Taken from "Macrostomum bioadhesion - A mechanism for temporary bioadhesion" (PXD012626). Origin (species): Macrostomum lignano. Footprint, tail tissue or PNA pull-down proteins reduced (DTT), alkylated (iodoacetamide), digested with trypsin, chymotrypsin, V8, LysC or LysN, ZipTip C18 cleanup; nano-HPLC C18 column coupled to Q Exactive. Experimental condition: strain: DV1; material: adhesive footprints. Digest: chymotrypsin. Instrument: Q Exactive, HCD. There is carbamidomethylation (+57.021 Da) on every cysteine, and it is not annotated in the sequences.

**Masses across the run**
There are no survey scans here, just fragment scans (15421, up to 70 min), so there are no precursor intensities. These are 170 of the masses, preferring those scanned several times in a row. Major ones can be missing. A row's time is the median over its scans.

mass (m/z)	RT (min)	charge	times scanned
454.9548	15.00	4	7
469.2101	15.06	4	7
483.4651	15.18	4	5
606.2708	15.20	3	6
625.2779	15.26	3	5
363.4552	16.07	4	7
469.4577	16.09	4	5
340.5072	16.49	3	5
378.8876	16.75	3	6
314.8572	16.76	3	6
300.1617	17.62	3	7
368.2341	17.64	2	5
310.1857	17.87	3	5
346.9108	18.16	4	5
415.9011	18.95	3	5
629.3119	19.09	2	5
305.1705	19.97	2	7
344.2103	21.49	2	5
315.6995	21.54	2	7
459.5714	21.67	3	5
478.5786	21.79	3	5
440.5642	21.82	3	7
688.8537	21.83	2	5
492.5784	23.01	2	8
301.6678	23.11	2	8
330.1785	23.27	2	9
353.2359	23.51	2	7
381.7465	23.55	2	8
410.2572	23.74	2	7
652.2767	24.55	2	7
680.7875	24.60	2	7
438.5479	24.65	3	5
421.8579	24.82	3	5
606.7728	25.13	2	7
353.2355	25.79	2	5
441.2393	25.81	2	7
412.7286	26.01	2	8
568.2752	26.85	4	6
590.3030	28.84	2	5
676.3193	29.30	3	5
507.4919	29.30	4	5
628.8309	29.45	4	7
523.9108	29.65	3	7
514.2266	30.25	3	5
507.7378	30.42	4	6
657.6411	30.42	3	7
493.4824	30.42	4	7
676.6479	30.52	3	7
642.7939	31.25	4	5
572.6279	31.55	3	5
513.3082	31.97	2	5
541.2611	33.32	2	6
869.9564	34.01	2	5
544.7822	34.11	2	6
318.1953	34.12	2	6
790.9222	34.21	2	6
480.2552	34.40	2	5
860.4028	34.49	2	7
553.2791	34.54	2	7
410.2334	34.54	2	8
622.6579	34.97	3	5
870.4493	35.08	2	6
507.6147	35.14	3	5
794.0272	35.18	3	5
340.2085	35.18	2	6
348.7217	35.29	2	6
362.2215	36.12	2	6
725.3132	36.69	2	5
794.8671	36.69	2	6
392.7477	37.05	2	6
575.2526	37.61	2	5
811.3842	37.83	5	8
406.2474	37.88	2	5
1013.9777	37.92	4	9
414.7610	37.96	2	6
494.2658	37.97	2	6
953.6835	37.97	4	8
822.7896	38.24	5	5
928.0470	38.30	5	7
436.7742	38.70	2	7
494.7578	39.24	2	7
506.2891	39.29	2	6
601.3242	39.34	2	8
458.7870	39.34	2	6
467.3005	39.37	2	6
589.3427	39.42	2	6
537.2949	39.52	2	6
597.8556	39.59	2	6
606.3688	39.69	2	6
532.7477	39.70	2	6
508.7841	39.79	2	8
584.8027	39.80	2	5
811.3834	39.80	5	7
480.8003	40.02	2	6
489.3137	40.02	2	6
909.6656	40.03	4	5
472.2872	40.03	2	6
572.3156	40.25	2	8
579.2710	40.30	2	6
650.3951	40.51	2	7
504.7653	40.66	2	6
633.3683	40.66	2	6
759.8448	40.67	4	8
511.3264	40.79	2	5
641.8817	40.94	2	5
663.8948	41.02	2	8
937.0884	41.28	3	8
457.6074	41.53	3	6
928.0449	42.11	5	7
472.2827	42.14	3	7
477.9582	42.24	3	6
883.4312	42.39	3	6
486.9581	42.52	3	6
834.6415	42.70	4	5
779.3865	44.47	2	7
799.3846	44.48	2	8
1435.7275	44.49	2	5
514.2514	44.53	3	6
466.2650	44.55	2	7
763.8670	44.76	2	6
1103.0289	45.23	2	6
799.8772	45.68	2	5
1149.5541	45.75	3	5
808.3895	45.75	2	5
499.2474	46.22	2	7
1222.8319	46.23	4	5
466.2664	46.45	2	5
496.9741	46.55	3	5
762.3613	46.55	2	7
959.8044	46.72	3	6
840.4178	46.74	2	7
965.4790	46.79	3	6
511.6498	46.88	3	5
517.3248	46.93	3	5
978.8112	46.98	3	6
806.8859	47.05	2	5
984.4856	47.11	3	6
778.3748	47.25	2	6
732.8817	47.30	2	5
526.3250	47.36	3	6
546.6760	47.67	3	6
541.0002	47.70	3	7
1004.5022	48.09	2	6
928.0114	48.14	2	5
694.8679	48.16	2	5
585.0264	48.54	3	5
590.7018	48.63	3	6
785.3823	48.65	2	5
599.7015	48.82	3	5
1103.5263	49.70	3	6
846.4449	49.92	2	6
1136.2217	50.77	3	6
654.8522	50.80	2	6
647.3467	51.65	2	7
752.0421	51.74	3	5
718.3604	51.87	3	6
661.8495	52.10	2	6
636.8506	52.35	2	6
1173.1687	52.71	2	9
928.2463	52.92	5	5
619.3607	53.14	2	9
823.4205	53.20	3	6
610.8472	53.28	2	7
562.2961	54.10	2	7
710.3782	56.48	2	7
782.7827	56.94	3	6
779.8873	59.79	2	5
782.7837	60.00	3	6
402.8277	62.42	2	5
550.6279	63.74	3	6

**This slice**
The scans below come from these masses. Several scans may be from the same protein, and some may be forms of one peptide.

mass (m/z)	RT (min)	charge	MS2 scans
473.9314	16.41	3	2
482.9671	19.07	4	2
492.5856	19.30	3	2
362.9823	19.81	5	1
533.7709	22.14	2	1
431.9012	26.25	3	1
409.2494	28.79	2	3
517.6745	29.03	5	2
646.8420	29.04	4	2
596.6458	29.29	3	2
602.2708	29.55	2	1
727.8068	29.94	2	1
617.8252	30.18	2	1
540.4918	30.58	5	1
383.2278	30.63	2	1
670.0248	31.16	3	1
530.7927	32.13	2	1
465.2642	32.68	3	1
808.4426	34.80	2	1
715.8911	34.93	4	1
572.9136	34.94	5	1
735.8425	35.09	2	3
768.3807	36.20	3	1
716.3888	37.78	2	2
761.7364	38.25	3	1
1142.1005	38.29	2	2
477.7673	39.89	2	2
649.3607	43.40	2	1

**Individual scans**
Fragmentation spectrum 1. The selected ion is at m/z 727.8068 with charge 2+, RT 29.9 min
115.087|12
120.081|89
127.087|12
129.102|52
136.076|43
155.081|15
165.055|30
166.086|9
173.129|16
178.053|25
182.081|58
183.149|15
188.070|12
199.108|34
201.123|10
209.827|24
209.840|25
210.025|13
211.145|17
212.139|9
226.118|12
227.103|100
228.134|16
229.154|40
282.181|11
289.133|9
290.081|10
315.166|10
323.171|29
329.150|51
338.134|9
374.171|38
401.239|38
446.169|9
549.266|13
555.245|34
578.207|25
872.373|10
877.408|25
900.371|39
Suggested sequence: CKCEPPQPEFY (confidence 0.98)
Source protein: VWFA domain-containing protein (BOX15_Mlig022224g1, A0A267GJ37)
Fragment annotation: 120.081 is F immonium | 136.076 is Y immonium | 182.081 is y1+ | 289.133 is b2+ | 323.171 is internal-PPQ | 329.150 is y2+ | 338.134 is b5++ | 374.171 is internal-PEF | 549.266 is internal-PPQPE | 555.245 is y4+ | 578.207 is b4+ | 872.373 is a7+ | 877.408 is y7+ | 900.371 is b7+

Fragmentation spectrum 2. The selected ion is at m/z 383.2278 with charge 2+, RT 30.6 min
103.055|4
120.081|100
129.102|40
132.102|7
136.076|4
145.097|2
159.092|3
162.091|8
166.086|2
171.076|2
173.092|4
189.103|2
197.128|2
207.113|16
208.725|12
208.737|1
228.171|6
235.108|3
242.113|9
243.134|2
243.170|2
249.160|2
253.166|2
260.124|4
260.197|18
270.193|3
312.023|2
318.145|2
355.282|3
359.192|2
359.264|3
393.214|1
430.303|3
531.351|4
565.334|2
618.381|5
Suggested sequence: FSTAVKL (confidence 0.99)
Source protein: SHSP domain-containing protein (BOX15_Mlig011207g2, A0A267EKQ7)
Fragment annotation: 120.081 is F immonium | 132.102 is y1+ | 145.097 is internal-TA-CO | 173.092 is internal-TA | 207.113 is a2+ | 228.171 is internal-VK | 235.108 is b2+ | 242.113 is internal-STA-H2O | 243.170 is y2-NH3+ | 260.124 is internal-STA | 260.197 is y2+ | 318.145 is b3-H2O+ | 359.192 is internal-STAV | 359.264 is y3+ | 430.303 is y4+ | 531.351 is y5+ | 618.381 is y6+

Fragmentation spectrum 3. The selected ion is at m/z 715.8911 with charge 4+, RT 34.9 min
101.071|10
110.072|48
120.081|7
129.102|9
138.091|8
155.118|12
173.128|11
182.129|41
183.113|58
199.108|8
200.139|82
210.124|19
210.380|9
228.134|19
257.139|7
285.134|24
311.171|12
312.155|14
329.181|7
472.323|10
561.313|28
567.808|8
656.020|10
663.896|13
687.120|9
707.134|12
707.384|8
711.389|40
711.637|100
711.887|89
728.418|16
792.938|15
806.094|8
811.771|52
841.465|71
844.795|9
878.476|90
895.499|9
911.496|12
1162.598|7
Suggested sequence: QVTVPVRDFHPEEVTVRQVGDRVVV (confidence 0.90)
Source protein: SHSP domain-containing protein (BOX15_Mlig011207g2, A0A267EKQ7)
Fragment annotation: 101.071 is a1+ | 110.072 is H immonium | 120.081 is F immonium | 200.139 is a2+ | 210.124 is b2-H2O+ | 228.134 is b2+ | 257.139 is internal-FH-CO | 285.134 is internal-FH | 311.171 is b3-H2O+ | 312.155 is b3-NH3+ | 329.181 is b3+ | 472.323 is y4+ | 561.313 is y15+++ | 656.020 is y17+++ | 663.896 is y12++ | 711.389 is precursor-H2O++++ | 711.637 is precursor-NH3++++ | 711.887 is precursor-NH3++++ isotope | 728.418 is y13++ | 792.938 is y14++ | 811.771 is y21+++ | 841.465 is y15++ | 844.795 is y22+++ | 878.476 is y23+++ | 895.499 is b8+ | 911.496 is y24+++ | 1162.598 is b10-NH3+

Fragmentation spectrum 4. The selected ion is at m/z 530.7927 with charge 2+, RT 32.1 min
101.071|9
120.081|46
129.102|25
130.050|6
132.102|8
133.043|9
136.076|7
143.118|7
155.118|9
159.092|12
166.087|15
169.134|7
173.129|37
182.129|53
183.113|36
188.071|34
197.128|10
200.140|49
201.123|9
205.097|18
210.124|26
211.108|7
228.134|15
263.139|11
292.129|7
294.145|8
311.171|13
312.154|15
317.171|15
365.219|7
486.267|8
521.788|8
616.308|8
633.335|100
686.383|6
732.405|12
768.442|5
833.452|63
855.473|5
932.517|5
Suggested sequence: QVTVPVRDF (confidence 0.99)
Source protein: SHSP domain-containing protein (BOX15_Mlig011207g2, A0A267EKQ7)
Fragment annotation: 101.071 is a1+ | 120.081 is F immonium | 166.087 is y1+ | 169.134 is internal-VP-CO | 173.129 is internal-VT-CO | 183.113 is internal-VT-H2O | 197.128 is internal-VP | 200.140 is a2+ | 201.123 is internal-VT | 210.124 is b2-H2O+ | 211.108 is b2-NH3+ | 228.134 is b2+ | 311.171 is b3-H2O+ | 312.154 is b3-NH3+ | 317.171 is y5++ | 521.788 is precursor-H2O++ | 616.308 is y5-NH3+ | 633.335 is y5+ | 732.405 is y6+ | 833.452 is y7+ | 932.517 is y8+

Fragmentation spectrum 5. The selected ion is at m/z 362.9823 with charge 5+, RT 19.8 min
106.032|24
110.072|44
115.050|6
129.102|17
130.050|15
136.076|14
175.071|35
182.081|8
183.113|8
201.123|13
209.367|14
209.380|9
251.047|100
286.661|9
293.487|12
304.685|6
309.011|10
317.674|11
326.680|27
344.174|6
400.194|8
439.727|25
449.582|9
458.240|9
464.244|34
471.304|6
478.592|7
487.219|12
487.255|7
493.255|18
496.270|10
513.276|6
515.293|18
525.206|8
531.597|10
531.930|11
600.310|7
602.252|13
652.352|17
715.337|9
Suggested sequence: unassigned

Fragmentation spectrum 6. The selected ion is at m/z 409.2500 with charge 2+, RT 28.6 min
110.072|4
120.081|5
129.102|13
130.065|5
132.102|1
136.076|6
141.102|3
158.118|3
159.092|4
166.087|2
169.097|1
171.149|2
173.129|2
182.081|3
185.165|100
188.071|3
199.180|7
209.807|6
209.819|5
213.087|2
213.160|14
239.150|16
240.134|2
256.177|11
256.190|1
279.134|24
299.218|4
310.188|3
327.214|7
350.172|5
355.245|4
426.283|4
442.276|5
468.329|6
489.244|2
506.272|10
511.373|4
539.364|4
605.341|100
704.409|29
Suggested sequence: LVVRAPY (confidence 0.99)
Source protein: SHSP domain-containing protein (BOX15_Mlig011207g2, A0A267EKQ7)
Fragment annotation: 136.076 is Y immonium | 141.102 is internal-AP-CO | 169.097 is internal-AP | 182.081 is y1+ | 185.165 is a2+ | 213.160 is b2+ | 256.177 is internal-VR | 279.134 is y2+ | 327.214 is internal-VRA | 350.172 is y3+ | 355.245 is internal-VVR | 426.283 is internal-VVRA | 468.329 is b4+ | 489.244 is y4-NH3+ | 506.272 is y4+ | 511.373 is a5+ | 539.364 is b5+ | 605.341 is y5+ | 704.409 is y6+

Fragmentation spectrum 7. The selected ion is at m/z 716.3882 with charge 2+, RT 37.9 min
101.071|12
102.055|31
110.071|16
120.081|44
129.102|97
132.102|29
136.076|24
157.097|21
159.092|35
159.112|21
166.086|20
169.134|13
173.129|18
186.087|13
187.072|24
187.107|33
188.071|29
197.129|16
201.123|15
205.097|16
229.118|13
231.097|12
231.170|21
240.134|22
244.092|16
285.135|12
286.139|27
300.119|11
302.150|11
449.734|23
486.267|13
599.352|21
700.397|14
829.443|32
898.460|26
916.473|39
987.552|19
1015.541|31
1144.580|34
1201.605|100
Suggested sequence: SREILTESVEGVL (confidence 0.99)
Source protein: Ribosomal protein (BOX15_Mlig004111g1, A0A267F4L9)
Fragment annotation: 102.055 is E immonium | 132.102 is y1+ | 231.170 is y2+ | 286.139 is internal-VEG | 449.734 is b8-H2O++ | 486.267 is b4+ | 599.352 is b5+ | 700.397 is b6+ | 829.443 is b7+ | 898.460 is b8-H2O+ | 916.473 is b8+ | 987.552 is a9+ | 1015.541 is b9+ | 1144.580 is b10+ | 1201.605 is b11+

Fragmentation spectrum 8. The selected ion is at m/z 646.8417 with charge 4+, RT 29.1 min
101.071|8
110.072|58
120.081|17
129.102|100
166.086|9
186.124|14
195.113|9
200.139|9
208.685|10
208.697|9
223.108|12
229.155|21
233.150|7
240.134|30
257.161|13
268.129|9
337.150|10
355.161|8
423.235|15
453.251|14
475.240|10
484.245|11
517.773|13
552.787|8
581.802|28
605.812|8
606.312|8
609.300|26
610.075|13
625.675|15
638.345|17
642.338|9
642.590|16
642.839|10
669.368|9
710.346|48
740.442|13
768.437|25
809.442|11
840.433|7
Suggested sequence: RGPGITSVHEQLVKDEKTGETRF (confidence 0.99)
Source protein: SHSP domain-containing protein (BOX15_Mlig011207g2, A0A267EKQ7)
Fragment annotation: 101.071 is Q immonium | 110.072 is H immonium | 120.081 is F immonium | 166.086 is y1+ | 268.129 is y4-NH3++ | 423.235 is y3+ | 453.251 is b9++ | 475.240 is y8-H2O++ | 484.245 is y8++ | 517.773 is b10++ | 581.802 is b11++ | 605.812 is y10++ | 606.312 is y15+++ | 609.300 is y5+ | 625.675 is b17+++ | 638.345 is b12++ | 642.338 is precursor-H2O++++ | 642.590 is precursor-NH3++++ | 642.839 is precursor-NH3++++ isotope | 669.368 is b7+ | 710.346 is y6+ | 740.442 is a8+ | 768.437 is b8+ | 809.442 is b15++ | 840.433 is y14++

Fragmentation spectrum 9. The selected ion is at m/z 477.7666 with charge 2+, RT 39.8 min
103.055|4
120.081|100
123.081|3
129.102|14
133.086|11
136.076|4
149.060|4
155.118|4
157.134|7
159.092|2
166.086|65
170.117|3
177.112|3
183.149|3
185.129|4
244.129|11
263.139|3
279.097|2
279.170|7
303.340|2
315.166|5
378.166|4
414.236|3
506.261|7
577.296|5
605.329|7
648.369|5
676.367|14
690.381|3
Suggested sequence: KDYVVALF (confidence 0.90)
Source protein: VWFA domain-containing protein (BOX15_Mlig022224g1, A0A267GJ37)
Fragment annotation: 120.081 is F immonium | 136.076 is Y immonium | 157.134 is internal-AL-CO | 166.086 is y1+ | 185.129 is internal-AL | 244.129 is b2+ | 263.139 is internal-YV | 279.097 is internal-DY | 279.170 is y2+ | 378.166 is internal-DYV | 506.261 is b4+ | 605.329 is b5+ | 648.369 is a6+ | 676.367 is b6+

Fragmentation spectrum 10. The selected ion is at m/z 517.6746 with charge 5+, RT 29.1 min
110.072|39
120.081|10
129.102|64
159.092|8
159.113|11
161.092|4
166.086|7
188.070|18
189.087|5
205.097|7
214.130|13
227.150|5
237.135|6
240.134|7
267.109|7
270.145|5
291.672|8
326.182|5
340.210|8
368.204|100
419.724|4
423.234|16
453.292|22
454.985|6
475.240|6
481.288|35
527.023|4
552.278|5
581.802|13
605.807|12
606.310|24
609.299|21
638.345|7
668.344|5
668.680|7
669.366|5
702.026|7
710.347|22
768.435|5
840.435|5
The same neutral mass as scan 8, at another charge and at about the same time. The peaks in common include scan 8's b12++, y1+, y3+, y5+, y6+, y10++, y14++ and y15+++.
Suggested sequence: RGPGITSVHEQLVKDEKTGETRF (confidence 0.99)
Source protein: SHSP domain-containing protein (BOX15_Mlig011207g2, A0A267EKQ7)
Fragment annotation: 110.072 is H immonium | 120.081 is F immonium | 161.092 is internal-TS-CO | 166.086 is y1+ | 189.087 is internal-TS | 214.130 is b2+ | 237.135 is internal-VH | 267.109 is internal-HE | 291.672 is b6++ | 326.182 is b7-H2O++ | 340.210 is a4+ | 368.204 is b4+ | 419.724 is y7++ | 423.234 is y3+ | 453.292 is a5+ | 475.240 is y8-H2O++ | 481.288 is b5+ | 552.278 is y4+ | 581.802 is b11++ | 605.807 is y10++ | 606.310 is y15+++ | 609.299 is y5+ | 638.345 is b12++ | 668.344 is y17+++ | 668.680 is y17+++ isotope | 669.366 is b7+ | 702.026 is y18+++ | 710.347 is y6+ | 768.435 is b8+ | 840.435 is y14++

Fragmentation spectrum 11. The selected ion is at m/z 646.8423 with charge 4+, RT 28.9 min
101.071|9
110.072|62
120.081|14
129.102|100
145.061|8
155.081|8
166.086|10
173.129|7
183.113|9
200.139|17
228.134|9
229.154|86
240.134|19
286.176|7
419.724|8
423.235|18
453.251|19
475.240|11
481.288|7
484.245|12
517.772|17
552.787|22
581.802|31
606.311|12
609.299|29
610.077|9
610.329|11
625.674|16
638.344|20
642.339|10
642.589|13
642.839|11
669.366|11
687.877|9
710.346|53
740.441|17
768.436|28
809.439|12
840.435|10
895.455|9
The same precursor as scan 8 and at about the same time. Recurring here: that scan's b17+++, y1+, y3+, y5+, y6+, y8++, y14++ and y15+++.
Suggested sequence: RGPGITSVHEQLVKDEKTGETRF (confidence 0.99)
Source protein: SHSP domain-containing protein (BOX15_Mlig011207g2, A0A267EKQ7)
Fragment annotation: 101.071 is Q immonium | 110.072 is H immonium | 120.081 is F immonium | 155.081 is internal-GP | 166.086 is y1+ | 419.724 is y7++ | 423.235 is y3+ | 453.251 is b9++ | 475.240 is y8-H2O++ | 481.288 is b5+ | 484.245 is y8++ | 517.772 is b10++ | 581.802 is b11++ | 606.311 is y15+++ | 609.299 is y5+ | 625.674 is b17+++ | 638.344 is b12++ | 642.339 is precursor-H2O++++ | 642.589 is precursor-NH3++++ | 642.839 is precursor-NH3++++ isotope | 669.366 is b7+ | 687.877 is b13++ | 710.346 is y6+ | 740.441 is a8+ | 768.436 is b8+ | 809.439 is b15++ | 840.435 is y14++

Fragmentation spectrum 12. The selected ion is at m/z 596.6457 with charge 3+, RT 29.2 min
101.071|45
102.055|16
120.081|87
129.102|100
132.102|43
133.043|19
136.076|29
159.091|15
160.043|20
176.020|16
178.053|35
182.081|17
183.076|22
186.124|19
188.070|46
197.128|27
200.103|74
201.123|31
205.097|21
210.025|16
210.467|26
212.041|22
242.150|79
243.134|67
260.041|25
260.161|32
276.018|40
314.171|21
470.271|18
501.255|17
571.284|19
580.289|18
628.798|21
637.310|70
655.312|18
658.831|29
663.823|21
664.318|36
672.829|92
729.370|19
Suggested sequence: IRAEKSGSGDASNALAQL (confidence 0.90)
Source protein: SHSP domain-containing protein (BOX15_Mlig011207g2, A0A267EKQ7)
Fragment annotation: 101.071 is Q immonium | 102.055 is E immonium | 132.102 is y1+ | 242.150 is y2-H2O+ | 243.134 is y2-NH3+ | 260.161 is y2+ | 314.171 is y3-NH3+ | 470.271 is b4+ | 501.255 is b10++ | 571.284 is b12-H2O++ | 580.289 is b12++ | 628.798 is b13-NH3++ | 637.310 is b13++ | 663.823 is b14-H2O++ | 664.318 is b14-NH3++ | 672.829 is b14++ | 729.370 is b15++

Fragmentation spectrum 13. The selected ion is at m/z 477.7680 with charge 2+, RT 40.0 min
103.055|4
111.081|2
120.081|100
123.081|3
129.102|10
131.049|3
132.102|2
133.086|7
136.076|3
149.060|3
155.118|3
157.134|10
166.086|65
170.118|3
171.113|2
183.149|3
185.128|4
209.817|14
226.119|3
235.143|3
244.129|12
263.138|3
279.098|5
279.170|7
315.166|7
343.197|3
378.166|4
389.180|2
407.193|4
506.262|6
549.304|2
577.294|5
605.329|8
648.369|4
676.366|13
The same precursor as scan 9 and at about the same time. Recurring here: that scan's b2+, b4+, b5+, b6+, y1+ and y2+.
Suggested sequence: KDYVVALF (confidence 0.95)
Source protein: VWFA domain-containing protein (BOX15_Mlig022224g1, A0A267GJ37)
Fragment annotation: 120.081 is F immonium | 136.076 is Y immonium | 157.134 is internal-AL-CO | 166.086 is y1+ | 171.113 is internal-VA | 185.128 is internal-AL | 226.119 is b2-H2O+ | 235.143 is internal-YV-CO | 244.129 is b2+ | 263.138 is internal-YV | 279.098 is internal-DY | 279.170 is y2+ | 378.166 is internal-DYV | 389.180 is b3-H2O+ | 407.193 is b3+ | 506.262 is b4+ | 605.329 is b5+ | 648.369 is a6+ | 676.366 is b6+

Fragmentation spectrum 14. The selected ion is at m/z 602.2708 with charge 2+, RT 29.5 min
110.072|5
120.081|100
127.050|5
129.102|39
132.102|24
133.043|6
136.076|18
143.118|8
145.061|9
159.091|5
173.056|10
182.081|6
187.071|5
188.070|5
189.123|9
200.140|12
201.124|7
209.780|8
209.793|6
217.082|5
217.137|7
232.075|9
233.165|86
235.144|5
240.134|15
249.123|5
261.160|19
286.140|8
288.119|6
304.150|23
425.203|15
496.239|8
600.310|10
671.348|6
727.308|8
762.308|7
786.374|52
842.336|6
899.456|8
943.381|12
Suggested sequence: LFTDACAKDY (confidence 0.99)
Source protein: VWFA domain-containing protein (BOX15_Mlig022224g1, A0A267GJ37)
Fragment annotation: 120.081 is F immonium | 133.043 is C(cam) immonium | 136.076 is Y immonium | 182.081 is y1+ | 187.071 is internal-DA | 200.140 is internal-AK | 217.082 is internal-TD | 232.075 is internal-AC | 233.165 is a2+ | 249.123 is internal-FT | 261.160 is b2+ | 288.119 is internal-TDA | 425.203 is y3+ | 496.239 is y4+ | 727.308 is y6+ | 842.336 is y7+ | 943.381 is y8+

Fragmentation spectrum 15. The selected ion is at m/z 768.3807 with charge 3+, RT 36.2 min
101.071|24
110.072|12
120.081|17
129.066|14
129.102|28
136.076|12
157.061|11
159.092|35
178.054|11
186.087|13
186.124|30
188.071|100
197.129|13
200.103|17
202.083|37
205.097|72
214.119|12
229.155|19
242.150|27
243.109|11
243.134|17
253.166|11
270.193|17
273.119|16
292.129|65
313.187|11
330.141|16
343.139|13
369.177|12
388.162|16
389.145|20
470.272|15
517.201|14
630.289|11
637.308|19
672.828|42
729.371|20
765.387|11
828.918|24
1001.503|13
Relative to scan 12, the neutral mass is about 515.20 Da heavier. The peaks in common include scan 12's b4+, b13++, b14++ and b15++.
Suggested sequence: IRAEKSGSGDASNALAQLGANSW (confidence 0.90)
Source protein: SHSP domain-containing protein (BOX15_Mlig011207g2, A0A267EKQ7)
Fragment annotation: 101.071 is Q immonium | 129.066 is internal-GA | 159.092 is W immonium | 186.087 is internal-NA | 200.103 is internal-AQ | 202.083 is internal-SN | 205.097 is y1+ | 242.150 is internal-QL | 243.109 is internal-GAN | 253.166 is b2-NH3+ | 270.193 is b2+ | 273.119 is internal-ASN | 292.129 is y2+ | 313.187 is internal-LAQ | 330.141 is internal-GANS | 388.162 is y3-H2O+ | 389.145 is y3-NH3+ | 470.272 is b4+ | 517.201 is y5-NH3+ | 630.289 is y6-NH3+ | 637.308 is b13++ | 672.828 is b14++ | 729.371 is b15++ | 828.918 is b17++ | 1001.503 is b10+

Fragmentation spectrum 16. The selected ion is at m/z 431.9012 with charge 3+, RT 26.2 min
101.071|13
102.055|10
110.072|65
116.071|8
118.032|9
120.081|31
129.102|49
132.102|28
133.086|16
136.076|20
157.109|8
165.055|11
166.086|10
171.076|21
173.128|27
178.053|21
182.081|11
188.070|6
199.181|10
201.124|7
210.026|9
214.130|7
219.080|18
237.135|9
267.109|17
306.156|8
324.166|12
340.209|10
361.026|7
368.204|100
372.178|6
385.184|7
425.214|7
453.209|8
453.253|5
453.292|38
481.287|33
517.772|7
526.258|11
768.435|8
Against scan 10, the neutral mass is about 1290.65 Da lighter. Recurring here: that scan's b2+, b4+, b5+ and b8+.
Suggested sequence: RGPGITSVHEQL (confidence 0.98)
Source protein: SHSP domain-containing protein (BOX15_Mlig011207g2, A0A267EKQ7)
Fragment annotation: 101.071 is Q immonium | 102.055 is E immonium | 110.072 is H immonium | 132.102 is y1+ | 214.130 is b2+ | 306.156 is internal-SVH-H2O | 324.166 is internal-SVH | 340.209 is a4+ | 368.204 is b4+ | 372.178 is y3-NH3+ | 425.214 is internal-TSVH | 453.209 is internal-SVHE | 453.253 is b9++ | 453.292 is a5+ | 481.287 is b5+ | 517.772 is b10++ | 526.258 is y4+ | 768.435 is b8+

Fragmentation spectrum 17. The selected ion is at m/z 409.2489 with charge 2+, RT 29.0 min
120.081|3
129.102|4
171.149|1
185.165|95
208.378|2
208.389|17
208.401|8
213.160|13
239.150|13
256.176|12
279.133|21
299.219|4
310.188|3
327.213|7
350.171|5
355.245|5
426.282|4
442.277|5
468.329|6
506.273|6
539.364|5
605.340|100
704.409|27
Same precursor as scan 6 and at about the same time. Shared peaks include scan 6's b2+, b4+, b5+, y2+, y3+, y4+, y5+ and y6+.
Suggested sequence: LVVRAPY (confidence 0.99)
Source protein: SHSP domain-containing protein (BOX15_Mlig011207g2, A0A267EKQ7)
Fragment annotation: 185.165 is a2+ | 213.160 is b2+ | 256.176 is internal-VR | 279.133 is y2+ | 327.213 is internal-VRA | 350.171 is y3+ | 355.245 is internal-VVR | 426.282 is internal-VVRA | 468.329 is b4+ | 506.273 is y4+ | 539.364 is b5+ | 605.340 is y5+ | 704.409 is y6+

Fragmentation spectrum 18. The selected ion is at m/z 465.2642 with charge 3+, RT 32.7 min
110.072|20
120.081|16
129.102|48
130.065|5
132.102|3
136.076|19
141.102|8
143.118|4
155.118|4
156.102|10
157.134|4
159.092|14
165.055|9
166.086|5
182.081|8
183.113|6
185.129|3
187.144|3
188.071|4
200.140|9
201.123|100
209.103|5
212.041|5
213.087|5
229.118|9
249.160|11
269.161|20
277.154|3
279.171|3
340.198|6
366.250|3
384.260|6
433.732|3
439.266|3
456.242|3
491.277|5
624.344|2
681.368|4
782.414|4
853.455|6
Suggested sequence: DILAKATGGQVAHL (confidence 0.99)
Source protein: VWFA domain-containing protein (BOX15_Mlig022224g1, A0A267GJ37)
Fragment annotation: 110.072 is H immonium | 132.102 is y1+ | 157.134 is internal-LA-CO | 185.129 is internal-LA | 200.140 is internal-AK | 201.123 is a2+ | 209.103 is internal-AH | 229.118 is b2+ | 269.161 is y2+ | 340.198 is y3+ | 384.260 is internal-LAKA | 439.266 is y4+ | 491.277 is y10++ | 624.344 is y6+ | 681.368 is y7+ | 782.414 is y8+ | 853.455 is y9+

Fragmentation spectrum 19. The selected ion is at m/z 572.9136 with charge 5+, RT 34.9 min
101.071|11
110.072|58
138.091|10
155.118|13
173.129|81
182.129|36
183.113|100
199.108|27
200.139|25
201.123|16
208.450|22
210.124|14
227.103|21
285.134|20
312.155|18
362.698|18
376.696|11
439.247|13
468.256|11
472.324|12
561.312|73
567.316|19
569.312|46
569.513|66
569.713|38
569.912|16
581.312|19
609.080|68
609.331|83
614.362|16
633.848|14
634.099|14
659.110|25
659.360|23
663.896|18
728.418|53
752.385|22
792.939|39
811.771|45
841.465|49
The same neutral mass as scan 3, at another charge and at about the same time. The peaks in common include scan 3's y4+, y12++, y13++, y14++, y15++, y15+++ and y21+++.
Suggested sequence: QVTVPVRDFHPEEVTVRQVGDRVVV (confidence 0.90)
Source protein: SHSP domain-containing protein (BOX15_Mlig011207g2, A0A267EKQ7)
Fragment annotation: 101.071 is a1+ | 110.072 is H immonium | 173.129 is internal-VT-CO | 183.113 is internal-VT-H2O | 199.108 is internal-PE-CO | 200.139 is a2+ | 201.123 is internal-VT | 210.124 is b2-H2O+ | 227.103 is internal-PE | 285.134 is internal-FH | 312.155 is b3-NH3+ | 439.247 is b8-H2O++ | 468.256 is internal-PVRD | 472.324 is y4+ | 561.312 is y15+++ | 569.312 is precursor-H2O^5 | 569.513 is precursor-NH3^5 | 569.713 is precursor-NH3^5 isotope | 569.912 is precursor-NH3^5 2nd isotope | 581.312 is b10-H2O++ | 614.362 is y11++ | 663.896 is y12++ | 728.418 is y13++ | 752.385 is internal-PVRDFH | 792.939 is y14++ | 811.771 is y21+++ | 841.465 is y15++

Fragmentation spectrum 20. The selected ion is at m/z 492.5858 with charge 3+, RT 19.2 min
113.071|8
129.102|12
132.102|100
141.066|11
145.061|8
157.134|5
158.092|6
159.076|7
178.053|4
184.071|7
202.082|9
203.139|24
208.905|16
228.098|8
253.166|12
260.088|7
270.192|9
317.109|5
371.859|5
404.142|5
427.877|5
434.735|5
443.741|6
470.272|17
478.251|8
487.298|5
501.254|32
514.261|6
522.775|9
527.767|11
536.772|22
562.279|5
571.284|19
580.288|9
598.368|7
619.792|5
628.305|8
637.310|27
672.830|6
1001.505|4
Relative to scan 12, this peptide measures about 312.18 Da lighter. The peaks in common include that scan's b4+, b10++, b12++, b13++, b14++ and y1+.
Suggested sequence: IRAEKSGSGDASNAL (confidence 0.99)
Source protein: SHSP domain-containing protein (BOX15_Mlig011207g2, A0A267EKQ7)
Fragment annotation: 132.102 is y1+ | 141.066 is internal-AS-H2O | 145.061 is internal-SG | 159.076 is internal-AS | 184.071 is internal-SN-H2O | 202.082 is internal-SN | 203.139 is y2+ | 253.166 is b2-NH3+ | 260.088 is internal-SGD | 270.192 is b2+ | 317.109 is internal-GSGD | 434.735 is b9-H2O++ | 443.741 is b9++ | 470.272 is b4+ | 501.254 is b10++ | 527.767 is b11-H2O++ | 536.772 is b11++ | 571.284 is b12-H2O++ | 580.288 is b12++ | 598.368 is b5+ | 628.305 is b13-H2O++ | 637.310 is b13++ | 672.830 is b14++ | 1001.505 is b10+

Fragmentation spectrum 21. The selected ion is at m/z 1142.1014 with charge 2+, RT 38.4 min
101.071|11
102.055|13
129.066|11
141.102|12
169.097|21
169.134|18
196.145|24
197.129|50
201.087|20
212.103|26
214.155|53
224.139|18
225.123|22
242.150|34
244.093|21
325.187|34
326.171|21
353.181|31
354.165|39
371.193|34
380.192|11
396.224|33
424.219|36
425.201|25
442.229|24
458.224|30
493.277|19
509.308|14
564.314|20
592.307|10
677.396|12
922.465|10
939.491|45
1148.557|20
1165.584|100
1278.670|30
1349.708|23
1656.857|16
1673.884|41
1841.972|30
Suggested sequence: QIEAPAPNLALPEPRDIPVEN (confidence 0.90)
Source protein: SHSP domain-containing protein (BOX15_Mlig011207g2, A0A267EKQ7)
Fragment annotation: 101.071 is a1+ | 102.055 is E immonium | 141.102 is internal-AP-CO | 169.097 is internal-AP | 169.134 is internal-PV-CO | 197.129 is internal-PV | 201.087 is internal-EA | 212.103 is internal-PN | 214.155 is a2+ | 224.139 is b2-H2O+ | 225.123 is b2-NH3+ | 242.150 is b2+ | 244.093 is y2-H2O+ | 325.187 is internal-PNL | 326.171 is internal-DIP | 353.181 is b3-H2O+ | 354.165 is b3-NH3+ | 371.193 is b3+ | 380.192 is internal-PAPN | 396.224 is internal-APNL | 424.219 is b4-H2O+ | 425.201 is b4-NH3+ | 442.229 is b4+ | 458.224 is y4+ | 493.277 is internal-PAPNL | 509.308 is internal-PNLAL | 564.314 is internal-PAPNLA | 592.307 is b6-H2O+ | 922.465 is y8-NH3+ | 939.491 is y8+ | 1148.557 is y10-NH3+ | 1165.584 is y10+ | 1278.670 is y11+ | 1349.708 is y12+ | 1656.857 is y15-NH3+ | 1673.884 is y15+ | 1841.972 is y17+

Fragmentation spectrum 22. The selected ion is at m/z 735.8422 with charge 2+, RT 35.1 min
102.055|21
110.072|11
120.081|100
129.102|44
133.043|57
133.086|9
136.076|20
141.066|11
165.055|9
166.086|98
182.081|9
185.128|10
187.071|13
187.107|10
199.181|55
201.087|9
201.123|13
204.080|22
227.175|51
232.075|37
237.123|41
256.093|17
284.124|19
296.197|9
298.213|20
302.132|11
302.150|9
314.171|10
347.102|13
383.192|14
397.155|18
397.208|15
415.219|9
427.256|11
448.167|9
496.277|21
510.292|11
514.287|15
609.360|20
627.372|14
Suggested sequence: ILAETVSSSGECAF (confidence 0.99)
Source protein: VWFA domain-containing protein (BOX15_Mlig022224g1, A0A267GJ37)
Fragment annotation: 102.055 is E immonium | 120.081 is F immonium | 133.043 is C(cam) immonium | 166.086 is y1+ | 185.128 is internal-LA | 187.071 is internal-GE | 187.107 is internal-VS | 199.181 is a2+ | 201.087 is internal-AE | 201.123 is internal-TV | 204.080 is internal-CA-CO | 227.175 is b2+ | 232.075 is internal-CA | 237.123 is y2+ | 284.124 is internal-AET-H2O | 298.213 is b3+ | 302.132 is internal-AET | 314.171 is internal-LAE | 347.102 is internal-GEC | 397.155 is y3+ | 415.219 is internal-LAET | 427.256 is b4+ | 510.292 is b5-H2O+ | 609.360 is b6-H2O+ | 627.372 is b6+

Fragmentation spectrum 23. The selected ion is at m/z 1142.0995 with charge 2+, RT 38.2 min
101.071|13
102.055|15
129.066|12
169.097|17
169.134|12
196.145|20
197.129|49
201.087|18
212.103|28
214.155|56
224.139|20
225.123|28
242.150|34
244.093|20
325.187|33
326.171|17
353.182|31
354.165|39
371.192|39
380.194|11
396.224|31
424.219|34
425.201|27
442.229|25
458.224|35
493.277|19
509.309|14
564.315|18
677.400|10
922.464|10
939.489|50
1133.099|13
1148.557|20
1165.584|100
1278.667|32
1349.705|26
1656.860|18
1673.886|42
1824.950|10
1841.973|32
Same precursor as scan 21 and at about the same time. The peaks in common include that scan's b4+, y4+, y8+, y10+, y11+, y12+, y15+ and y17+.
Suggested sequence: QIEAPAPNLALPEPRDIPVEN (confidence 0.90)
Source protein: SHSP domain-containing protein (BOX15_Mlig011207g2, A0A267EKQ7)
Fragment annotation: 101.071 is a1+ | 102.055 is E immonium | 169.097 is internal-AP | 169.134 is internal-PV-CO | 197.129 is internal-PV | 201.087 is internal-EA | 212.103 is internal-PN | 214.155 is a2+ | 224.139 is b2-H2O+ | 225.123 is b2-NH3+ | 242.150 is b2+ | 244.093 is y2-H2O+ | 325.187 is internal-PNL | 326.171 is internal-DIP | 353.182 is b3-H2O+ | 354.165 is b3-NH3+ | 371.192 is b3+ | 380.194 is internal-PAPN | 396.224 is internal-APNL | 424.219 is b4-H2O+ | 425.201 is b4-NH3+ | 442.229 is b4+ | 458.224 is y4+ | 493.277 is internal-PAPNL | 509.309 is internal-PNLAL | 564.315 is internal-PAPNLA | 922.464 is y8-NH3+ | 939.489 is y8+ | 1133.099 is precursor-H2O++ | 1148.557 is y10-NH3+ | 1165.584 is y10+ | 1278.667 is y11+ | 1349.705 is y12+ | 1656.860 is y15-NH3+ | 1673.886 is y15+ | 1824.950 is y17-NH3+ | 1841.973 is y17+

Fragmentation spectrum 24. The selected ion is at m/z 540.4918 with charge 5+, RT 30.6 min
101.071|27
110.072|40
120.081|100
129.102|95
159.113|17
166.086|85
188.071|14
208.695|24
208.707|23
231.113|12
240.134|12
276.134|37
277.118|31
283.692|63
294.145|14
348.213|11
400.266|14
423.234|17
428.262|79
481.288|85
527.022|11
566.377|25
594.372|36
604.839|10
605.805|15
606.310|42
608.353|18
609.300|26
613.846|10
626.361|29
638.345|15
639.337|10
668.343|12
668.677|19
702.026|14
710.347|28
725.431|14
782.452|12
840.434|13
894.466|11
Suggested sequence: LRGPGITSVHEQLVKDEKTGETRF selected as M+1 (confidence 0.99)
Source protein: SHSP domain-containing protein (BOX15_Mlig011207g2, A0A267EKQ7)
Fragment annotation: 101.071 is Q immonium | 110.072 is H immonium | 120.081 is F immonium | 166.086 is y1+ | 348.213 is b7++ | 423.234 is y3+ | 481.288 is b5+ | 566.377 is a6+ | 594.372 is b6+ | 605.805 is y10++ | 606.310 is y15+++ | 609.300 is y5+ | 638.345 is b12++ | 639.337 is y16+++ | 668.343 is y17+++ | 668.677 is y17+++ isotope | 702.026 is y18+++ | 710.347 is y6+ | 782.452 is b8+ | 840.434 is y14++

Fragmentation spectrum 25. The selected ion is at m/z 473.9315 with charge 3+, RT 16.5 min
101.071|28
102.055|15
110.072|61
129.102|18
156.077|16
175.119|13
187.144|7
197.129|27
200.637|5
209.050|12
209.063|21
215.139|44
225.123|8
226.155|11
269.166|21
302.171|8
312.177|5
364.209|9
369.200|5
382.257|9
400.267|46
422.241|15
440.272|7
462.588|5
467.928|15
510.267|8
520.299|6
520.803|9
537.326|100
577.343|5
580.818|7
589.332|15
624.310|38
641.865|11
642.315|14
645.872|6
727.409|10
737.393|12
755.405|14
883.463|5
Suggested sequence: ELERNLQPKRH (confidence 0.99)
Source protein: SHSP domain-containing protein (BOX15_Mlig011207g2, A0A267EKQ7)
Fragment annotation: 101.071 is Q immonium | 102.055 is a1+ | 110.072 is H immonium | 156.077 is y1+ | 215.139 is a2+ | 225.123 is b2-H2O+ | 226.155 is internal-PK | 269.166 is y4++ | 312.177 is y2+ | 369.200 is b6-H2O++ | 382.257 is internal-PKR | 440.272 is y3+ | 467.928 is precursor-H2O+++ | 510.267 is b4-H2O+ | 520.299 is y4-NH3+ | 537.326 is y4+ | 580.818 is y9-NH3++ | 589.332 is y9++ | 624.310 is b5-H2O+ | 642.315 is b5+ | 645.872 is y10++ | 727.409 is a6+ | 737.393 is b6-H2O+ | 755.405 is b6+ | 883.463 is b7+

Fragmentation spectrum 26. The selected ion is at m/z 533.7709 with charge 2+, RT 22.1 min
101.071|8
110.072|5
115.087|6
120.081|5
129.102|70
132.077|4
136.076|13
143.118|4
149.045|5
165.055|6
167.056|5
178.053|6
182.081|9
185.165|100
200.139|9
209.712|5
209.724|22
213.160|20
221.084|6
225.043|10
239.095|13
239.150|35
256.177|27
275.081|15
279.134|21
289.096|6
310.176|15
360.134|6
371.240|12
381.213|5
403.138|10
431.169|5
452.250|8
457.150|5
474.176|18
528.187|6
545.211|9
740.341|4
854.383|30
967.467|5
Suggested sequence: VINCQAAKY (confidence 0.99)
Source protein: VWFA domain-containing protein (BOX15_Mlig022224g1, A0A267GJ37)
Fragment annotation: 101.071 is Q immonium | 136.076 is Y immonium | 182.081 is y1+ | 185.165 is a2+ | 213.160 is b2+ | 310.176 is y2+ | 360.134 is internal-CQA | 381.213 is y3+ | 403.138 is internal-NCQ | 431.169 is internal-CQAA | 452.250 is y4+ | 474.176 is internal-NCQA | 740.341 is y6+ | 854.383 is y7+ | 967.467 is y8+

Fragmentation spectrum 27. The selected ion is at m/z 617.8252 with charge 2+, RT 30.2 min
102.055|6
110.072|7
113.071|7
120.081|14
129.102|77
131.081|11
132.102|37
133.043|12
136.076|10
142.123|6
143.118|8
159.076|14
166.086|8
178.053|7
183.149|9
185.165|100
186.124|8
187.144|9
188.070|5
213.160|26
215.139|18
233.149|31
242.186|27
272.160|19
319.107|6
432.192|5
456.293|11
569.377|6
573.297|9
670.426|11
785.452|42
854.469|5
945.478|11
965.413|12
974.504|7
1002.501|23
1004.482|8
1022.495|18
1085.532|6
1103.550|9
Suggested sequence: LVSRLTDCGTL (confidence 0.99)
Source protein: SHSP domain-containing protein (BOX15_Mlig011207g2, A0A267EKQ7)
Fragment annotation: 131.081 is internal-GT-CO | 132.102 is y1+ | 133.043 is C(cam) immonium | 159.076 is internal-GT | 185.165 is a2+ | 213.160 is b2+ | 215.139 is y2-H2O+ | 233.149 is y2+ | 272.160 is y3-H2O+ | 319.107 is internal-CGT | 432.192 is y4-H2O+ | 456.293 is b4+ | 569.377 is b5+ | 670.426 is b6+ | 785.452 is b7+ | 945.478 is b8+ | 974.504 is a9+ | 1002.501 is b9+ | 1004.482 is y9-H2O+ | 1022.495 is y9+ | 1085.532 is b10-H2O+ | 1103.550 is b10+

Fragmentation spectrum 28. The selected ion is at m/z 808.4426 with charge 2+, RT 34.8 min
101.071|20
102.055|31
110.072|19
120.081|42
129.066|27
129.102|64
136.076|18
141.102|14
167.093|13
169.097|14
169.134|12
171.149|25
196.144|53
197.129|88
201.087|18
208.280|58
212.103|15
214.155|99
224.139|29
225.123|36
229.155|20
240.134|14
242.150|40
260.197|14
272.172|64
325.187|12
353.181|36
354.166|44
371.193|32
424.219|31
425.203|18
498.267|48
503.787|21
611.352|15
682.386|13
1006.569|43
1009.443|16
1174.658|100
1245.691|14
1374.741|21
Compared with scan 23, the neutral mass is about 667.31 Da lighter. Recurring here: scan 23's b2+ and b3+. Shifted by that mass: that scan's y8+ to 272.172 (y2+ here), y10+ to 498.267 (y4+ here), y11+ to 611.352 (y5+ here), y12+ to 682.386 (y6+ here), y15+ to 1006.569 (y9+ here).
Suggested sequence: QIEAPAPNLALPEPR (confidence 0.99)
Source protein: SHSP domain-containing protein (BOX15_Mlig011207g2, A0A267EKQ7)
Fragment annotation: 101.071 is a1+ | 102.055 is E immonium | 141.102 is internal-AP-CO | 169.097 is internal-AP | 201.087 is internal-EA | 212.103 is internal-PN | 214.155 is a2+ | 224.139 is b2-H2O+ | 225.123 is b2-NH3+ | 240.134 is internal-APA | 242.150 is b2+ | 272.172 is y2+ | 325.187 is internal-PNL | 353.181 is b3-H2O+ | 354.166 is b3-NH3+ | 371.193 is b3+ | 424.219 is b4-H2O+ | 425.203 is b4-NH3+ | 498.267 is y4+ | 503.787 is y9++ | 611.352 is y5+ | 682.386 is y6+ | 1006.569 is y9+ | 1174.658 is y11+ | 1245.691 is y12+ | 1374.741 is y13+

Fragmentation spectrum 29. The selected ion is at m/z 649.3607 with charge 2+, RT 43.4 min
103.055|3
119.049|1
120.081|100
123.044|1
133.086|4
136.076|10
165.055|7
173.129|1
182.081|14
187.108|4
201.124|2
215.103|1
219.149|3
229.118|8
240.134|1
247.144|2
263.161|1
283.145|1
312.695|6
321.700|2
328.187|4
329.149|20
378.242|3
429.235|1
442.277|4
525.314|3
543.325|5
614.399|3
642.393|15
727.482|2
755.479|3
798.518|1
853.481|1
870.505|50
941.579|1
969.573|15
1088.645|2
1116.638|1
Suggested sequence: RSVVTVIDVFY (confidence 0.99)
Source protein: Filaggrin-2 (FLG2, Q5D862, Homo sapiens), a common contaminant
Fragment annotation: 120.081 is F immonium | 136.076 is Y immonium | 173.129 is internal-VT-CO | 182.081 is y1+ | 187.108 is internal-SV | 201.124 is internal-VT | 215.103 is internal-DV | 219.149 is internal-VF-CO | 229.118 is internal-ID | 247.144 is internal-VF | 263.161 is b5-H2O++ | 312.695 is b6-H2O++ | 321.700 is b6++ | 328.187 is internal-VID | 329.149 is y2+ | 378.242 is b7++ | 429.235 is internal-TVID | 442.277 is b4+ | 525.314 is b5-H2O+ | 543.325 is b5+ | 614.399 is a6+ | 642.393 is b6+ | 727.482 is a7+ | 755.479 is b7+ | 853.481 is b8-NH3+ | 870.505 is b8+ | 941.579 is a9+ | 969.573 is b9+ | 1088.645 is a10+ | 1116.638 is b10+

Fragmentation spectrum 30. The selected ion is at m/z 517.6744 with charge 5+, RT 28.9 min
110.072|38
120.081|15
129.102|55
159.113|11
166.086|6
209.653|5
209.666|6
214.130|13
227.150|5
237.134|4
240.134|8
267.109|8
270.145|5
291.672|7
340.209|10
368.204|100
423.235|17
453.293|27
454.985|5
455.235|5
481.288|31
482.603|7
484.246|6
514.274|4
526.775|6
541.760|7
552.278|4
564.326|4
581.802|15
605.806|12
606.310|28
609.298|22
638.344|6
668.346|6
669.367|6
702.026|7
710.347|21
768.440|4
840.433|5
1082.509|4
Same precursor as scan 10 and at about the same time. The peaks in common include scan 10's y4+, y5+, y6+, y10++, y14++, y15+++, y17+++ and y18+++.
Suggested sequence: RGPGITSVHEQLVKDEKTGETRF (confidence 0.99)
Source protein: SHSP domain-containing protein (BOX15_Mlig011207g2, A0A267EKQ7)
Fragment annotation: 110.072 is H immonium | 120.081 is F immonium | 166.086 is y1+ | 214.130 is b2+ | 237.134 is internal-VH | 267.109 is internal-HE | 291.672 is b6++ | 340.209 is a4+ | 368.204 is b4+ | 423.235 is y3+ | 453.293 is a5+ | 481.288 is b5+ | 484.246 is y8++ | 514.274 is precursor-NH3^5 | 541.760 is y9++ | 552.278 is y4+ | 564.326 is b6-H2O+ | 581.802 is b11++ | 605.806 is y10++ | 606.310 is y15+++ | 609.298 is y5+ | 638.344 is b12++ | 668.346 is y17+++ | 669.367 is b7+ | 702.026 is y18+++ | 710.347 is y6+ | 768.440 is b8+ | 840.433 is y14++ | 1082.509 is y9+

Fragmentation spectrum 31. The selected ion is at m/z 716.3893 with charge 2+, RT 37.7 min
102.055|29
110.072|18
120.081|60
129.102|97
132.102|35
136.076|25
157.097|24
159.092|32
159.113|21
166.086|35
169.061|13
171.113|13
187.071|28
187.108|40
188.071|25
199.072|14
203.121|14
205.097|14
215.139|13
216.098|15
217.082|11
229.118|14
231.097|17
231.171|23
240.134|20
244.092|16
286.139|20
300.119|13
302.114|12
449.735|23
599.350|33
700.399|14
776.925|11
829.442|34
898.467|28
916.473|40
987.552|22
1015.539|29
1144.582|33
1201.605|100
Same precursor as scan 7 and at about the same time. The peaks in common include that scan's b6+, b7+, b8+, b9+, b10+, b11+, y1+ and y2+.
Suggested sequence: SREILTESVEGVL (confidence 0.98)
Source protein: Ribosomal protein (BOX15_Mlig004111g1, A0A267F4L9)
Fragment annotation: 102.055 is E immonium | 132.102 is y1+ | 231.171 is y2+ | 286.139 is internal-VEG | 449.735 is b8-H2O++ | 599.350 is b5+ | 700.399 is b6+ | 829.442 is b7+ | 898.467 is b8-H2O+ | 916.473 is b8+ | 987.552 is a9+ | 1015.539 is b9+ | 1144.582 is b10+ | 1201.605 is b11+

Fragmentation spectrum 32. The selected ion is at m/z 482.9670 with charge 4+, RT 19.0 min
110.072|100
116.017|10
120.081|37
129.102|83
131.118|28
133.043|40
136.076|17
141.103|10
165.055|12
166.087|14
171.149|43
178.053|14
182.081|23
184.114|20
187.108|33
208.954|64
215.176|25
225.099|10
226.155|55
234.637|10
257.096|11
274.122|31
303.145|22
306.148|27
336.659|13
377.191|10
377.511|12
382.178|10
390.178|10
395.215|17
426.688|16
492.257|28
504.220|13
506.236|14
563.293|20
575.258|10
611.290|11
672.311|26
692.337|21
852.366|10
Suggested sequence: RTHTDCTPKCPANSHF (confidence 0.99)
Source protein: VWFA domain-containing protein (BOX15_Mlig022224g1, A0A267GJ37)
Fragment annotation: 110.072 is H immonium | 120.081 is F immonium | 133.043 is C(cam) immonium | 166.087 is y1+ | 303.145 is y2+ | 306.148 is b5++ | 336.659 is y6++ | 390.178 is y3+ | 395.215 is b3+ | 504.220 is y4+ | 575.258 is y5+ | 611.290 is b5+ | 672.311 is y6+

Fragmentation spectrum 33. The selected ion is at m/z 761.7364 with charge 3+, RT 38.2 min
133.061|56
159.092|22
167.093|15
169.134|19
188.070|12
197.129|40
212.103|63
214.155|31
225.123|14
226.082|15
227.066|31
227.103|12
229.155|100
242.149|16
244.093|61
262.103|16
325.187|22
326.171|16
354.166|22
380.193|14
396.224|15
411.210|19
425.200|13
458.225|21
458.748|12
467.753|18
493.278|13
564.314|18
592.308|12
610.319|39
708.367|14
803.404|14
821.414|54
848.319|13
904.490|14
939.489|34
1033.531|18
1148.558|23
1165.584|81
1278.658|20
The same neutral mass as scan 21, in a different charge state and at about the same time. Shared peaks include scan 21's b2+, y4+, y8+, y10+ and y11+.
Suggested sequence: QIEAPAPNLALPEPRDIPVEN (confidence 0.90)
Source protein: SHSP domain-containing protein (BOX15_Mlig011207g2, A0A267EKQ7)
Fragment annotation: 133.061 is y1+ | 169.134 is internal-PV-CO | 197.129 is internal-PV | 212.103 is internal-PN | 214.155 is a2+ | 225.123 is b2-NH3+ | 227.103 is internal-PE | 242.149 is b2+ | 244.093 is y2-H2O+ | 262.103 is y2+ | 325.187 is internal-PNL | 326.171 is internal-DIP | 354.166 is b3-NH3+ | 380.193 is internal-PAPN | 396.224 is internal-APNL | 425.200 is b4-NH3+ | 458.225 is y4+ | 493.278 is internal-PAPNL | 564.314 is internal-PAPNLA | 592.308 is b6-H2O+ | 610.319 is b6+ | 708.367 is internal-PEPRDI | 803.404 is b8-H2O+ | 821.414 is b8+ | 904.490 is b17-H2O++ | 939.489 is y8+ | 1148.558 is y10-NH3+ | 1165.584 is y10+ | 1278.658 is y11+

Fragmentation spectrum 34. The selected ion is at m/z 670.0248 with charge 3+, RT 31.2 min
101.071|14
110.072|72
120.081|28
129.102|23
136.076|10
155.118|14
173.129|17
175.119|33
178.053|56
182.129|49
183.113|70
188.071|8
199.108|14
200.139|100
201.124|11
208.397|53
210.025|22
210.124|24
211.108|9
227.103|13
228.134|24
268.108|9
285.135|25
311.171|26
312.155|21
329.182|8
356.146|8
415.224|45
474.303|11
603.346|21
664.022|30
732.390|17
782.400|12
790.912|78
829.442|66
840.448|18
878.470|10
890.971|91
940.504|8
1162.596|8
Relative to scan 3, the neutral mass is about 852.48 Da lighter. The peaks in common include that scan's b2+ and b3+. Shifted by that mass, divided by the ion's charge: scan 3's y15++ to 415.224 (y7++ here).
Suggested sequence: QVTVPVRDFHPEEVTVR (confidence 0.99)
Source protein: SHSP domain-containing protein (BOX15_Mlig011207g2, A0A267EKQ7)
Fragment annotation: 101.071 is a1+ | 110.072 is H immonium | 120.081 is F immonium | 173.129 is internal-VT-CO | 175.119 is y1+ | 183.113 is internal-VT-H2O | 199.108 is internal-PE-CO | 200.139 is a2+ | 201.124 is internal-VT | 210.124 is b2-H2O+ | 211.108 is b2-NH3+ | 227.103 is internal-PE | 228.134 is b2+ | 285.135 is internal-FH | 311.171 is b3-H2O+ | 312.155 is b3-NH3+ | 329.182 is b3+ | 356.146 is internal-PEE | 415.224 is y7++ | 474.303 is y4+ | 603.346 is y5+ | 664.022 is precursor-H2O+++ | 732.390 is y6+ | 782.400 is y13-NH3++ | 790.912 is y13++ | 829.442 is y7+ | 840.448 is y14++ | 878.470 is b8-NH3+ | 890.971 is y15++ | 940.504 is y16++ | 1162.596 is b10-NH3+

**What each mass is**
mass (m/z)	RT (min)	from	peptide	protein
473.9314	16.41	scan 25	ELERNLQPKRH	SHSP domain-containing protein (A0A267EKQ7)
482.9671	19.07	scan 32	RTHTDCTPKCPANSHF	VWFA domain-containing protein (A0A267GJ37)
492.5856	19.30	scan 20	IRAEKSGSGDASNAL	SHSP domain-containing protein (A0A267EKQ7)
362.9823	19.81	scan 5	unassigned	-
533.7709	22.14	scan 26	VINCQAAKY	VWFA domain-containing protein (A0A267GJ37)
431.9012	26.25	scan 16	RGPGITSVHEQL	SHSP domain-containing protein (A0A267EKQ7)
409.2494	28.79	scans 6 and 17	LVVRAPY	SHSP domain-containing protein (A0A267EKQ7)
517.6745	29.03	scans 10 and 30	RGPGITSVHEQLVKDEKTGETRF	SHSP domain-containing protein (A0A267EKQ7)
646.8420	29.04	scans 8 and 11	RGPGITSVHEQLVKDEKTGETRF	SHSP domain-containing protein (A0A267EKQ7)
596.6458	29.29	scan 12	IRAEKSGSGDASNALAQL	SHSP domain-containing protein (A0A267EKQ7)
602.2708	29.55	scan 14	LFTDACAKDY	VWFA domain-containing protein (A0A267GJ37)
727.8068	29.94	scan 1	CKCEPPQPEFY	VWFA domain-containing protein (A0A267GJ37)
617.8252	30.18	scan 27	LVSRLTDCGTL	SHSP domain-containing protein (A0A267EKQ7)
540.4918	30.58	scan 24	LRGPGITSVHEQLVKDEKTGETRF selected as M+1	SHSP domain-containing protein (A0A267EKQ7)
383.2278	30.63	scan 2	FSTAVKL	SHSP domain-containing protein (A0A267EKQ7)
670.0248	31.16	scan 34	QVTVPVRDFHPEEVTVR	SHSP domain-containing protein (A0A267EKQ7)
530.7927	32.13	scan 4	QVTVPVRDF	SHSP domain-containing protein (A0A267EKQ7)
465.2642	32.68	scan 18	DILAKATGGQVAHL	VWFA domain-containing protein (A0A267GJ37)
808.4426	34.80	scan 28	QIEAPAPNLALPEPR	SHSP domain-containing protein (A0A267EKQ7)
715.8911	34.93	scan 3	QVTVPVRDFHPEEVTVRQVGDRVVV	SHSP domain-containing protein (A0A267EKQ7)
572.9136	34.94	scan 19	QVTVPVRDFHPEEVTVRQVGDRVVV	SHSP domain-containing protein (A0A267EKQ7)
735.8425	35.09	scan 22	ILAETVSSSGECAF	VWFA domain-containing protein (A0A267GJ37)
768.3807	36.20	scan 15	IRAEKSGSGDASNALAQLGANSW	SHSP domain-containing protein (A0A267EKQ7)
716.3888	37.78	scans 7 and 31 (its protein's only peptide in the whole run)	SREILTESVEGVL	Ribosomal protein (A0A267F4L9) (rests on one peptide)
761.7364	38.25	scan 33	QIEAPAPNLALPEPRDIPVEN	SHSP domain-containing protein (A0A267EKQ7)
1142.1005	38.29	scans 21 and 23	QIEAPAPNLALPEPRDIPVEN	SHSP domain-containing protein (A0A267EKQ7)
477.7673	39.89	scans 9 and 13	KDYVVALF	VWFA domain-containing protein (A0A267GJ37)
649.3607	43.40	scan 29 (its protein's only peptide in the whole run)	RSVVTVIDVFY	FLG2 of Homo sapiens, a contaminant (rests on one peptide)

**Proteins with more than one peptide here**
- Scans 1, 9, 13, 14, 18, 22, 26 and 32: 7 peptides of VWFA domain-containing protein (BOX15_Mlig022224g1, A0A267GJ37). These scans cover residues 50-60, 95-102, 401-410, 449-462, 758-771, 1015-1030 and 2205-2213 of its 4112 residues.
- Scans 2, 3, 4, 6, 8, 10, 11, 12, 15, 16, 17, 19, 20, 21, 23, 24, 25, 27, 28, 30, 33 and 34: 15 peptides of SHSP domain-containing protein (BOX15_Mlig011207g2, A0A267EKQ7). These scans cover residues 40-50, 58-64, 121-150, 157-205 and 237-268 of its 275 residues.